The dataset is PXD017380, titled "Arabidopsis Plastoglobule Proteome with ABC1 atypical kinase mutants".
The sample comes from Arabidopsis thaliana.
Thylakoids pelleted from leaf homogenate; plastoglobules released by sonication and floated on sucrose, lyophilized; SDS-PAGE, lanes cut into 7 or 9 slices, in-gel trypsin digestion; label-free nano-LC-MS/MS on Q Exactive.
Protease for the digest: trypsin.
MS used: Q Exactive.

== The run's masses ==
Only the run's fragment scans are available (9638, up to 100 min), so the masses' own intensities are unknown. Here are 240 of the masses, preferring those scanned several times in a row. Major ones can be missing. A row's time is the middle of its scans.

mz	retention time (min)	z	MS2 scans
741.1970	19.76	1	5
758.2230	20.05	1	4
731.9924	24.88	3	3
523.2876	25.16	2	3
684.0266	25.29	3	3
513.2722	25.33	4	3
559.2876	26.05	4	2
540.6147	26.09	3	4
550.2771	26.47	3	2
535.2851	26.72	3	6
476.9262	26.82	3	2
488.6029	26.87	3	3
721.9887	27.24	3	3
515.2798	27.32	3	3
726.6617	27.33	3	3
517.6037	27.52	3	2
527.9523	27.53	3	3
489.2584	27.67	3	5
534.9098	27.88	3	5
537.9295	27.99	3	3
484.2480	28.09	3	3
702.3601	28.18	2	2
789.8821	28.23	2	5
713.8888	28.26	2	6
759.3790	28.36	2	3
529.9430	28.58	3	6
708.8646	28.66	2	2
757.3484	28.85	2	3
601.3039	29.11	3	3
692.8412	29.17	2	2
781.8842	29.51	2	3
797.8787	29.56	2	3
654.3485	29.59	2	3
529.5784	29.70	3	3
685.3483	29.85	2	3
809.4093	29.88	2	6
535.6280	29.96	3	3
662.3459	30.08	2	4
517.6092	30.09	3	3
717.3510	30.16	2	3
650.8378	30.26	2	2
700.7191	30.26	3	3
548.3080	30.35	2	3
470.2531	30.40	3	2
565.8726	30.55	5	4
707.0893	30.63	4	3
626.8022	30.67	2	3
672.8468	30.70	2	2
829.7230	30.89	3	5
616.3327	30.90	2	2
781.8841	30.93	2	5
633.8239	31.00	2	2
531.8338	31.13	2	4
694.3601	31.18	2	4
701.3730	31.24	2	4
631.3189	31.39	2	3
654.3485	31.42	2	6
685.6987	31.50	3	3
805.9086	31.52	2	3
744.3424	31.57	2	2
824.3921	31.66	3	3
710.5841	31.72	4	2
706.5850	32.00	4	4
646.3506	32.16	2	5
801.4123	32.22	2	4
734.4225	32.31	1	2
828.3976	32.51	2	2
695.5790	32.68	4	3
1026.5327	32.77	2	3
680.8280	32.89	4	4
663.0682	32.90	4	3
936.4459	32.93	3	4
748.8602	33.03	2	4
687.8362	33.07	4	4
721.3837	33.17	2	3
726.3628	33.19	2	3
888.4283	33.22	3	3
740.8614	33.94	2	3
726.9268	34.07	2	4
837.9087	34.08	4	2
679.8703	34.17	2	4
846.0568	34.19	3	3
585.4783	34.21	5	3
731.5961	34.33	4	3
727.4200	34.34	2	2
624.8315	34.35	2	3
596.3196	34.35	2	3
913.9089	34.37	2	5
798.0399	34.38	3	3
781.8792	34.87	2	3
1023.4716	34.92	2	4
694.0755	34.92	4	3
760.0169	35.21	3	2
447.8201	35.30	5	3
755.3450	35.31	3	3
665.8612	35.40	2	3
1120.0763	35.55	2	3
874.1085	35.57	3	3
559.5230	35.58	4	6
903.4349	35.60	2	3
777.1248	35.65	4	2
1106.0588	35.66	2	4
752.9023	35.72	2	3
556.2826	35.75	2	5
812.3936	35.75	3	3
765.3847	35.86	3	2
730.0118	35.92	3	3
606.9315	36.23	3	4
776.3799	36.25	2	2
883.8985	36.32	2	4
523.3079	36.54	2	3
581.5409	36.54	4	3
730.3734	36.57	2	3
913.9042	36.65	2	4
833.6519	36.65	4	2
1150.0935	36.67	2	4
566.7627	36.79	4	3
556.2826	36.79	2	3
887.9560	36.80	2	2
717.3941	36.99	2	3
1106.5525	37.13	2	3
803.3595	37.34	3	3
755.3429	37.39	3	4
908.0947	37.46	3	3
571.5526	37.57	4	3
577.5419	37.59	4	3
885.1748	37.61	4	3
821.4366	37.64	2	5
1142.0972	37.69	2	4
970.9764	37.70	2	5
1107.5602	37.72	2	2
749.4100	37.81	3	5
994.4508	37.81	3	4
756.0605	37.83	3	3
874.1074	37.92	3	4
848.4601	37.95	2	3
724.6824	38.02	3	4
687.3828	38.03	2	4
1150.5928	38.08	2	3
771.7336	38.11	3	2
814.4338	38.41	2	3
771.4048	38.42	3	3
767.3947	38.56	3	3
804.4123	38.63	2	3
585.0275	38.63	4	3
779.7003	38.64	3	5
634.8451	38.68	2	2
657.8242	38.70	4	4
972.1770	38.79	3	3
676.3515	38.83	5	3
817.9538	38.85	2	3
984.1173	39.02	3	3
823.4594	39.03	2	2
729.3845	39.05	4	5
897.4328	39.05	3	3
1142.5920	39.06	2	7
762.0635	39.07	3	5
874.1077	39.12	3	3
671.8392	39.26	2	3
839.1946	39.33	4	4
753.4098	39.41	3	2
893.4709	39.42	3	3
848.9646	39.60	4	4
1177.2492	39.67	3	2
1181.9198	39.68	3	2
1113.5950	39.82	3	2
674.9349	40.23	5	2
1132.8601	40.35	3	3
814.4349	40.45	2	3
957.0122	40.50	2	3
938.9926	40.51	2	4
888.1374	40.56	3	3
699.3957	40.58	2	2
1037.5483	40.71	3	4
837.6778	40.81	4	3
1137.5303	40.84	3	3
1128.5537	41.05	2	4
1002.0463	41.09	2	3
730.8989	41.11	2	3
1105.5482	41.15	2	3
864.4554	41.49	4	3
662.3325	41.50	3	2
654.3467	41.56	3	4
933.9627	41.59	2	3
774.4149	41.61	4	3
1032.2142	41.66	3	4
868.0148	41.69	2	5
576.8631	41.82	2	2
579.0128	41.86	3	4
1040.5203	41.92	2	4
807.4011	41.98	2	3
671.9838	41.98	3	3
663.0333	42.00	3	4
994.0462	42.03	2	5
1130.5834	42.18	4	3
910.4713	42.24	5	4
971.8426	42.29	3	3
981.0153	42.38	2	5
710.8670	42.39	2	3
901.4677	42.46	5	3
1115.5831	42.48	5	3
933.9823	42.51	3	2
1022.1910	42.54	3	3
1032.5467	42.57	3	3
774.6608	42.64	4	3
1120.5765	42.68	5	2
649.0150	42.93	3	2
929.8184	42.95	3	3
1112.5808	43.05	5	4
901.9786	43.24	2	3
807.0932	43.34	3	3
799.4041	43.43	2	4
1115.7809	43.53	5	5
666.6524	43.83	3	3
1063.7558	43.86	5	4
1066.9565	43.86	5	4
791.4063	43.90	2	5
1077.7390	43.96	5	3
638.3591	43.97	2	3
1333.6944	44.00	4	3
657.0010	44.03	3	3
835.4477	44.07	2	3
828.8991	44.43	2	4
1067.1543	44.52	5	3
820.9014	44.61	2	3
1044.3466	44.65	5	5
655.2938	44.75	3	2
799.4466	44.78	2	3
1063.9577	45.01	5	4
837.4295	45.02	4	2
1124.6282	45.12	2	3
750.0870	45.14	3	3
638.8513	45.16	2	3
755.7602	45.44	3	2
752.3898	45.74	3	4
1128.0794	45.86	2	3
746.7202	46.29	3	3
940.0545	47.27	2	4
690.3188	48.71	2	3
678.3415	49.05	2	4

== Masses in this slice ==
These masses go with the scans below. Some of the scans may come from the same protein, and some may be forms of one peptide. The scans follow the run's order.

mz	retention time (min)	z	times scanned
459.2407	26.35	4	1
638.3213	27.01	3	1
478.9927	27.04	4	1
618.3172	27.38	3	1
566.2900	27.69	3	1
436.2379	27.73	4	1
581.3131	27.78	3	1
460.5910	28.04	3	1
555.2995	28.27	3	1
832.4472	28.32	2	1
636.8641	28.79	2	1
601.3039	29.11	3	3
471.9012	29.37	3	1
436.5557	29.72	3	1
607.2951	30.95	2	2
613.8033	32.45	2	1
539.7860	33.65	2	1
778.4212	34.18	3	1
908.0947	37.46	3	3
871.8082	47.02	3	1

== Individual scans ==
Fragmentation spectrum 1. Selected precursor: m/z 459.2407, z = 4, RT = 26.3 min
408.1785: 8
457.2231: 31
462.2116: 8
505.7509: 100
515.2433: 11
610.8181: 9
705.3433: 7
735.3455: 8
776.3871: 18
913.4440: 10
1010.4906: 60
Proposed sequence: EGVTGAVPIPHADEGKEK - fairly confident, 90%
Interpreted peaks:
| m/z | ion |
|---|---|
| 457.2231 | y8 2+ |
| 505.7509 | y9 2+ |
| 515.2433 | b6 |
| 610.8181 | y11 2+ |
| 705.3433 | y6 |
| 776.3871 | y7 |
| 913.4440 | y8 |
| 1010.4906 | y9 |

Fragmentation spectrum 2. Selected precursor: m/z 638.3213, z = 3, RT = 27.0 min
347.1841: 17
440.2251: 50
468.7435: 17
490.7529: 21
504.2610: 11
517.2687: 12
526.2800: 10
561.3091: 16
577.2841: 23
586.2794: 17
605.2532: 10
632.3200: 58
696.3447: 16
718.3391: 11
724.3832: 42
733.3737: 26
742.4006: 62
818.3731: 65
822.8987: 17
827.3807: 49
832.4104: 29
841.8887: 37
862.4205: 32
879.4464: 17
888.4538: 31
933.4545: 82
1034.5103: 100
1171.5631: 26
Proposed sequence: HLNLTYHTAETQEDIK - confident, 99%
Interpreted peaks:
| m/z | ion |
|---|---|
| 347.1841 | b3-H2O |
| 440.2251 | b7 2+ |
| 490.7529 | b8 2+ |
| 504.2610 | y4 |
| 517.2687 | b9-H2O 2+ |
| 526.2800 | b9 2+ |
| 561.3091 | b5-H2O |
| 577.2841 | y10-H2O 2+ |
| 586.2794 | y10 2+ |
| 632.3200 | y5 |
| 696.3447 | b12-H2O 2+ |
| 718.3391 | y12 2+ |
| 724.3832 | b6-H2O |
| 733.3737 | y6 |
| 742.4006 | b6 |
| 818.3731 | b14-H2O 2+ |
| 822.8987 | y14-H2O 2+ |
| 827.3807 | b14 2+ |
| 862.4205 | y7 |
| 879.4464 | b7 |
| 888.4538 | y15 2+ |
| 933.4545 | y8 |
| 1034.5103 | y9 |
| 1171.5631 | y10 |

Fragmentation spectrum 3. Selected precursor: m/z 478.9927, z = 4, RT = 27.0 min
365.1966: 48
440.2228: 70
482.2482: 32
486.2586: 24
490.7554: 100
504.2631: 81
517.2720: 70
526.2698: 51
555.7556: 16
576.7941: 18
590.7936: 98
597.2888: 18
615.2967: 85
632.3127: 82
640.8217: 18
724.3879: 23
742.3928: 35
The same neutral mass as scan 2, in a different charge state and at about the same time. The peaks in common include that scan's b6, b7 2+, b8 2+, b9 2+, y4 and y5.
Proposed sequence: HLNLTYHTAETQEDIK - confident, 99%
Interpreted peaks:
| m/z | ion |
|---|---|
| 365.1966 | b3 |
| 440.2228 | b7 2+ |
| 486.2586 | y4-H2O |
| 490.7554 | b8 2+ |
| 504.2631 | y4 |
| 517.2720 | b9-H2O 2+ |
| 526.2698 | b9 2+ |
| 590.7936 | b10 2+ |
| 615.2967 | y5-NH3 |
| 632.3127 | y5 |
| 724.3879 | b6-H2O |
| 742.3928 | b6 |

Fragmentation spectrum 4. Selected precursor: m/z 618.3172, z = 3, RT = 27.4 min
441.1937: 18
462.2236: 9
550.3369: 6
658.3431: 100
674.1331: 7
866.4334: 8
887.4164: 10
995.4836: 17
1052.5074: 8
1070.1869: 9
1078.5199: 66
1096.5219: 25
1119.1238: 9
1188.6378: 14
Proposed sequence: VLTVHGSGDETVPVEDAK - fairly confident, 90%
Interpreted peaks:
| m/z | ion |
|---|---|
| 462.2236 | y4 |
| 550.3369 | b5 |
| 658.3431 | y6 |
| 866.4334 | b9 |
| 995.4836 | b10 |
| 1078.5199 | b11-H2O |
| 1096.5219 | b11 |

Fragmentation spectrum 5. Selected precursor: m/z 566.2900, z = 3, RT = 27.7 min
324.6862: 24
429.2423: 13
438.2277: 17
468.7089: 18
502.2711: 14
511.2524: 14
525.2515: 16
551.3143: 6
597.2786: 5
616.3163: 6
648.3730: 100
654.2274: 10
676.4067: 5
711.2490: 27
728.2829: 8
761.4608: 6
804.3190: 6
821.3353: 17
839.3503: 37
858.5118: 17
Proposed sequence: AIESNDGKPLPLYQK with an aluminium ion in place of three protons (+23.958 Da); the site is not settled - fairly confident, 90%
Interpreted peaks:
| m/z | ion |
|---|---|
| 324.6862 | y5 2+ |
| 438.2277 | y3 |
| 468.7089 | b9 2+ |
| 525.2515 | b10 2+ |
| 551.3143 | y4 |
| 648.3730 | y5 |
| 654.2274 | b6 |
| 711.2490 | b7 |
| 761.4608 | y6 |
| 821.3353 | b8-H2O |
| 839.3503 | b8 |
| 858.5118 | y7 |

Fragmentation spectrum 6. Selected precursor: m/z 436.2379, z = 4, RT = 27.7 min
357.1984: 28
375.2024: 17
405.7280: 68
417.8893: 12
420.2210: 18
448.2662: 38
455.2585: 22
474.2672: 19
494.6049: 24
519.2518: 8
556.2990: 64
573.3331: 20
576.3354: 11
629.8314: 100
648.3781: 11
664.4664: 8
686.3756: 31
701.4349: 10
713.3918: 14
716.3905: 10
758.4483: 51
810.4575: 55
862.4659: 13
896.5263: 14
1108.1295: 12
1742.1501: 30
Proposed sequence: LEQLFSEHGKVVEAR - confident, 99%
Interpreted peaks:
| m/z | ion |
|---|---|
| 375.2024 | y3 |
| 420.2210 | y11 3+ |
| 448.2662 | y8 2+ |
| 474.2672 | y4 |
| 556.2990 | y10 2+ |
| 573.3331 | y5 |
| 629.8314 | y11 2+ |
| 686.3756 | y12 2+ |
| 701.4349 | y6 |
| 758.4483 | y7 |

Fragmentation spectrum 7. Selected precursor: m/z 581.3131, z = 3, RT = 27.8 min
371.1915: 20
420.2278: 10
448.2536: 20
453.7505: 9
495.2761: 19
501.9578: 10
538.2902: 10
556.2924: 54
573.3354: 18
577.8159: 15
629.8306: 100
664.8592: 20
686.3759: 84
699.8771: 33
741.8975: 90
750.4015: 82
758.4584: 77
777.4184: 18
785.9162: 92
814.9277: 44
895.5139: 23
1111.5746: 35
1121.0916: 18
Same neutral mass as scan 6, in a different charge state and at about the same time. Shared peaks include scan 6's y5, y7, y10 2+, y11 2+ and y12 2+.
Proposed sequence: LEQLFSEHGKVVEAR - confident, 99%
Interpreted peaks:
| m/z | ion |
|---|---|
| 371.1915 | b3 |
| 448.2536 | y8 2+ |
| 556.2924 | y10 2+ |
| 573.3354 | y5 |
| 629.8306 | y11 2+ |
| 686.3759 | y12 2+ |
| 741.8975 | y13-NH3 2+ |
| 750.4015 | y13 2+ |
| 758.4584 | y7 |
| 814.9277 | y14 2+ |
| 895.5139 | y8 |
| 1111.5746 | y10 |

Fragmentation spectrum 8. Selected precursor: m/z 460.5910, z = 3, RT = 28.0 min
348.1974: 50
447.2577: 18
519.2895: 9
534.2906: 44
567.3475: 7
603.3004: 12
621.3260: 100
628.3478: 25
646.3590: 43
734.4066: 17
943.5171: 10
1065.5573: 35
Proposed sequence: VSKPSFLSSVSNK - fairly confident, 90%
Interpreted peaks:
| m/z | ion |
|---|---|
| 447.2577 | y4 |
| 534.2906 | y5 |
| 621.3260 | y6 |
| 628.3478 | b6-H2O |
| 646.3590 | b6 |
| 734.4066 | y7 |
| 1065.5573 | y10 |

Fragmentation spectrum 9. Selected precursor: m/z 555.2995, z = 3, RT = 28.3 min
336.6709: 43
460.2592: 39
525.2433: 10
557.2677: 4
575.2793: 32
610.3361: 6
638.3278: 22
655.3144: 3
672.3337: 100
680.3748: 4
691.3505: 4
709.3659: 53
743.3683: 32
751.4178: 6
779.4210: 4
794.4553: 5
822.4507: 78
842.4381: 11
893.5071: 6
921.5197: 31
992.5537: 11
Proposed sequence: AASTHGIALVAPDTSPR - confident, 99%
Interpreted peaks:
| m/z | ion |
|---|---|
| 336.6709 | y6 2+ |
| 525.2433 | b6 |
| 557.2677 | y5-H2O |
| 575.2793 | y5 |
| 610.3361 | a7 |
| 638.3278 | b7 |
| 672.3337 | y6 |
| 691.3505 | b8-H2O |
| 709.3659 | b8 |
| 743.3683 | y7 |
| 794.4553 | a9 |
| 822.4507 | b9 |
| 842.4381 | y8 |
| 921.5197 | b10 |
| 992.5537 | b11 |

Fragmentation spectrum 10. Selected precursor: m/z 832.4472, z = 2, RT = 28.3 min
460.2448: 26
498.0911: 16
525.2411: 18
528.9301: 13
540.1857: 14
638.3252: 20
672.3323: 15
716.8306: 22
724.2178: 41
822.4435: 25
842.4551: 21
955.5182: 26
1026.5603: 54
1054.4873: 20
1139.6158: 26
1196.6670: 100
Same neutral mass as scan 9, at another charge and at about the same time. The peaks in common include scan 9's b6, b7, b9 and y6.
Proposed sequence: AASTHGIALVAPDTSPR - fairly confident, 90%
Interpreted peaks:
| m/z | ion |
|---|---|
| 460.2448 | y4 |
| 525.2411 | b6 |
| 638.3252 | b7 |
| 672.3323 | y6 |
| 822.4435 | b9 |
| 955.5182 | y9 |
| 1026.5603 | y10 |
| 1196.6670 | y12 |

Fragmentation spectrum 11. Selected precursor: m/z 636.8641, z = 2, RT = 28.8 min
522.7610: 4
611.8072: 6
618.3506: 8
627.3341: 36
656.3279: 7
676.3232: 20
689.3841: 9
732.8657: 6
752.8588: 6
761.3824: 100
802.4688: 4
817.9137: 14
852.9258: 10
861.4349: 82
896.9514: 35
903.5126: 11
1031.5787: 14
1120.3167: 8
Proposed sequence: LQQTLAGSVEVK - fairly confident, 90%
Interpreted peaks:
| m/z | ion |
|---|---|
| 618.3506 | y6 |
| 689.3841 | y7 |
| 802.4688 | y8 |
| 903.5126 | y9 |
| 1031.5787 | y10 |

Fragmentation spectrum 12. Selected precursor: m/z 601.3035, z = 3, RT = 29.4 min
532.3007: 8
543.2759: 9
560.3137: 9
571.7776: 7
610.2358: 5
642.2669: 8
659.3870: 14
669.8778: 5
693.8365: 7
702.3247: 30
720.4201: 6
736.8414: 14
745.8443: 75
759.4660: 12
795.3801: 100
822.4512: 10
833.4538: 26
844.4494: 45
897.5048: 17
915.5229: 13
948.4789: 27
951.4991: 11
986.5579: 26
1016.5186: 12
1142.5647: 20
Proposed sequence: IVVSSC[+71.0371]GHDGPFGATGVK - fairly confident, 90%
Interpreted peaks:
| m/z | ion |
|---|---|
| 532.3007 | y6 |
| 543.2759 | y11 2+ |
| 571.7776 | y12 2+ |
| 702.3247 | y14 2+ |
| 736.8414 | y15-H2O 2+ |
| 745.8443 | y15 2+ |
| 795.3801 | y16 2+ |
| 833.4538 | y9 |
| 948.4789 | y10 |
| 1142.5647 | y12 |

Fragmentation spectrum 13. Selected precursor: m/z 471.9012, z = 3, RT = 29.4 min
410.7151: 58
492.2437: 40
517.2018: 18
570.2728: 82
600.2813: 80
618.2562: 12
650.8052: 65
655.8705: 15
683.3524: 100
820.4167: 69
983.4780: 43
Proposed sequence: LTSEYHIYMTR - confident, 99%
Interpreted peaks:
| m/z | ion |
|---|---|
| 410.7151 | y6 2+ |
| 492.2437 | y7 2+ |
| 517.2018 | internal-SEYH |
| 570.2728 | y4 |
| 600.2813 | y9 2+ |
| 650.8052 | y10 2+ |
| 683.3524 | y5 |
| 820.4167 | y6 |
| 983.4780 | y7 |

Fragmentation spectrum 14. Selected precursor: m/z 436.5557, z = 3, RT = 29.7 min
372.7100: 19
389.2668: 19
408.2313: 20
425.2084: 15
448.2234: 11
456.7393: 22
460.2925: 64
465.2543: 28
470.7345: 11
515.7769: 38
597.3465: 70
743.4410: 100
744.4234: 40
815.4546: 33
Proposed sequence: NYTNAFHALTR - confident, 99%
Interpreted peaks:
| m/z | ion |
|---|---|
| 372.7100 | y6 2+ |
| 408.2313 | y7 2+ |
| 456.7393 | y8-NH3 2+ |
| 460.2925 | y4 |
| 465.2543 | y8 2+ |
| 515.7769 | y9 2+ |
| 597.3465 | y5 |
| 744.4234 | y6 |
| 815.4546 | y7 |

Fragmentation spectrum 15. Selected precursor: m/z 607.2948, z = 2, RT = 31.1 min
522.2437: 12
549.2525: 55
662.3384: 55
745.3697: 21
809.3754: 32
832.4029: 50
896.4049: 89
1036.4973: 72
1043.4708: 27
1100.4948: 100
Proposed sequence: IGFSM(+15.99)ISDAEK - confident, 99%
Interpreted peaks:
| m/z | ion |
|---|---|
| 522.2437 | y9 2+ |
| 549.2525 | y5 |
| 662.3384 | y6 |
| 745.3697 | y7-CH4SO |
| 809.3754 | y7 |
| 832.4029 | y8-CH4SO |
| 896.4049 | y8 |
| 1036.4973 | y10-CH4SO |
| 1043.4708 | y9 |
| 1100.4948 | y10 |

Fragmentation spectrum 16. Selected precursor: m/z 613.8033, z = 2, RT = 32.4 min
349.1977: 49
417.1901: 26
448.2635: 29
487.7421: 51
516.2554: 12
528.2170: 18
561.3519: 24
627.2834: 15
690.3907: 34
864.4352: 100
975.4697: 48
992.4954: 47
Proposed sequence: SFQC[+71.0371]ELVMAK - fairly confident, 90%
Interpreted peaks:
| m/z | ion |
|---|---|
| 349.1977 | y3 |
| 448.2635 | y4 |
| 487.7421 | y8-H2O 2+ |
| 516.2554 | internal-C[+71.0371]ELV |
| 561.3519 | y5 |
| 690.3907 | y6 |
| 864.4352 | y7 |
| 975.4697 | y8-NH3 |
| 992.4954 | y8 |

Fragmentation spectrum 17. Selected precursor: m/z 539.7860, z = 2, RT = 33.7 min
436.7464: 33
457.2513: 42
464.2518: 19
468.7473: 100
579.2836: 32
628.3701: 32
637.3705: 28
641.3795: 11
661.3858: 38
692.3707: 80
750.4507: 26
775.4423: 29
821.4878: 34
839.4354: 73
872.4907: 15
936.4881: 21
Proposed sequence: AAPFLDIM(+15.99)GK - confident, 99%
Interpreted peaks:
| m/z | ion |
|---|---|
| 436.7464 | y8-CH4SO 2+ |
| 464.2518 | y4 |
| 468.7473 | y8 2+ |
| 579.2836 | y5 |
| 628.3701 | y6-CH4SO |
| 692.3707 | y6 |
| 775.4423 | y7-CH4SO |
| 839.4354 | y7 |
| 872.4907 | y8-CH4SO |
| 936.4881 | y8 |

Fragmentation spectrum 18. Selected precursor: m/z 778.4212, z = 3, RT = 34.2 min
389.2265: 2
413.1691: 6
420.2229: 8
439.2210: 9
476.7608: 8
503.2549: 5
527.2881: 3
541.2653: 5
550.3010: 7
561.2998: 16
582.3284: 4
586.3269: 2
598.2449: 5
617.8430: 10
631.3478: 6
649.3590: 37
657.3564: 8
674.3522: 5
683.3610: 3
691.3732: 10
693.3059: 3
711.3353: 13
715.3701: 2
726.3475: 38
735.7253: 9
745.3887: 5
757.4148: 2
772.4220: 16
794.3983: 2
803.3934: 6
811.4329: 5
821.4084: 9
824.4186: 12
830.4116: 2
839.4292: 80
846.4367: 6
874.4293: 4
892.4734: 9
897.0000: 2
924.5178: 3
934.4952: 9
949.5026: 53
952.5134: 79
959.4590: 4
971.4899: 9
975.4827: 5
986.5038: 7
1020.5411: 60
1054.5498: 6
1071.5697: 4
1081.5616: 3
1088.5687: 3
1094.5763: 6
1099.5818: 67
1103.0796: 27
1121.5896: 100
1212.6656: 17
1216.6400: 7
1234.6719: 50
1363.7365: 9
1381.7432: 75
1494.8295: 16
Proposed sequence: KPAEDGQLIFLTAGDKPLYEK - confident, 99%
Interpreted peaks:
| m/z | ion |
|---|---|
| 389.2265 | y6 2+ |
| 413.1691 | internal-PAED |
| 420.2229 | b8 2+ |
| 439.2210 | y3 |
| 476.7608 | b9 2+ |
| 503.2549 | internal-PLYE |
| 541.2653 | b5 |
| 550.3010 | b10 2+ |
| 561.2998 | y10 2+ |
| 617.8430 | y11 2+ |
| 631.3478 | y5-H2O |
| 649.3590 | y5 |
| 657.3564 | b12 2+ |
| 691.3732 | y12 2+ |
| 726.3475 | b7 |
| 735.7253 | y20 3+ |
| 772.4220 | prec-H2O 3+ |
| 811.4329 | a8 |
| 839.4292 | b8 |
| 892.4734 | y7 |
| 897.0000 | y16 2+ |
| 924.5178 | a9 |
| 934.4952 | b9-H2O |
| 949.5026 | y8 |
| 952.5134 | b9 |
| 1020.5411 | y9 |
| 1054.5498 | y19 2+ |
| 1094.5763 | y20-NH3 2+ |
| 1099.5818 | b10 |
| 1103.0796 | y20 2+ |
| 1121.5896 | y10 |
| 1212.6656 | b11 |
| 1234.6719 | y11 |
| 1363.7365 | y12-H2O |
| 1381.7432 | y12 |
| 1494.8295 | y13 |

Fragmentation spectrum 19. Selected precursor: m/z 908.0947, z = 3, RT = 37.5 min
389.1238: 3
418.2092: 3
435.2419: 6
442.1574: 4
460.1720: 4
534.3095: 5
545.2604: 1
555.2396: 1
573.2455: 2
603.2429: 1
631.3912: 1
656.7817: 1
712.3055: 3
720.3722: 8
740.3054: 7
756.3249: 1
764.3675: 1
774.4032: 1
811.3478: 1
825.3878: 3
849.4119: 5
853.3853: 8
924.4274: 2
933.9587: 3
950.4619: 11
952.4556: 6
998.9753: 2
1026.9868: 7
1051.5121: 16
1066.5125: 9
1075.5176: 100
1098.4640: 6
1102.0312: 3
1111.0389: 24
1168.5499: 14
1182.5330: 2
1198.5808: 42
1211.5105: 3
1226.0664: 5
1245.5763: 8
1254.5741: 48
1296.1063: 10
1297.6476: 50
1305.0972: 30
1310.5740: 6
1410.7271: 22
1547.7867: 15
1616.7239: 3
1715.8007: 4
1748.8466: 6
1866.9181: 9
Proposed sequence: no confident match

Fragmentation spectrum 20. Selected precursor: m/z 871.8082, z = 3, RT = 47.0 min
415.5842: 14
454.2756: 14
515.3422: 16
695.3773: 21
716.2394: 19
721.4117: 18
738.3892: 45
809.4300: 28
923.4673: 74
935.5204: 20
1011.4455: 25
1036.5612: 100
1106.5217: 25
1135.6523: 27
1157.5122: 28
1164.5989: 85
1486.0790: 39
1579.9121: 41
Proposed sequence: VGLDPNVLVEVVSQGAINAPMYSLK - fairly confident, 90%
Interpreted peaks:
| m/z | ion |
|---|---|
| 695.3773 | b7 |
| 738.3892 | y6 |
| 809.4300 | y7 |
| 923.4673 | y8 |
| 1036.5612 | b10 |
| 1135.6523 | b11 |
| 1164.5989 | y11 |

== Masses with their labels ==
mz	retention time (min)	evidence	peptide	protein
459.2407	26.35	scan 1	EGVTGAVPIPHADEGKEK	At5g53850
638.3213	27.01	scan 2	HLNLTYHTAETQEDIK	At5g53850
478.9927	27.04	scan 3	HLNLTYHTAETQEDIK	At5g53850
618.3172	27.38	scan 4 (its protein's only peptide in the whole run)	VLTVHGSGDETVPVEDAK	Alpha/beta-Hydrolases superfamily protein (F4JBL2) (rests on one peptide)
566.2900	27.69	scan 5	AIESNDGKPLPLYQK and an aluminium ion in place of three protons (+23.958 Da), position not fixed by the fragments	DTC
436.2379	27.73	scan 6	LEQLFSEHGKVVEAR	CP31A
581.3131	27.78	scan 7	LEQLFSEHGKVVEAR	CP31A
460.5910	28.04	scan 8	VSKPSFLSSVSNK	WIN1
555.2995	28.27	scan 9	AASTHGIALVAPDTSPR	SFGH
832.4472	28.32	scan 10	AASTHGIALVAPDTSPR	SFGH
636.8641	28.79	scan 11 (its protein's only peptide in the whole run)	LQQTLAGSVEVK	LPXC2 (or a close relative) (rests on one peptide)
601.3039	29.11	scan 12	IVVSSC[+71.0371]GHDGPFGATGVK	THI1
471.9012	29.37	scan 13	LTSEYHIYMTR	ASP1
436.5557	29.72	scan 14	NYTNAFHALTR	DTC
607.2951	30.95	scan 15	IGFSM(+15.99)ISDAEK	OASA1
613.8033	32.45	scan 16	SFQC[+71.0371]ELVMAK	RCA
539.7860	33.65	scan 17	AAPFLDIM(+15.99)GK	GLYR2
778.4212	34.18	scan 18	KPAEDGQLIFLTAGDKPLYEK	GLYR2
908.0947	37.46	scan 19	no label	-
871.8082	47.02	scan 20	VGLDPNVLVEVVSQGAINAPMYSLK	GLYR2

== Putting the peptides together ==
- Scans 1, 2 and 3: 2 peptides of Probable bifunctional methylthioribulose-1-phosphate dehydratase/enolase-phosphatase E1 (At5g53850, Q9FN41). These scans cover residues 297-312 and 324-341 of its 507 residues.
- Scans 5 and 14: 2 peptides of Mitochondrial dicarboxylate/tricarboxylate transporter DTC (DTC, Q9C5M0). These scans cover residues 94-108 and 146-156 of its 298 residues.
- Scans 17, 18 and 20: 3 peptides of Glyoxylate/succinic semialdehyde reductase 2, chloroplastic (GLYR2, F4I907). These scans cover residues 191-221 and 260-284 of its 358 residues.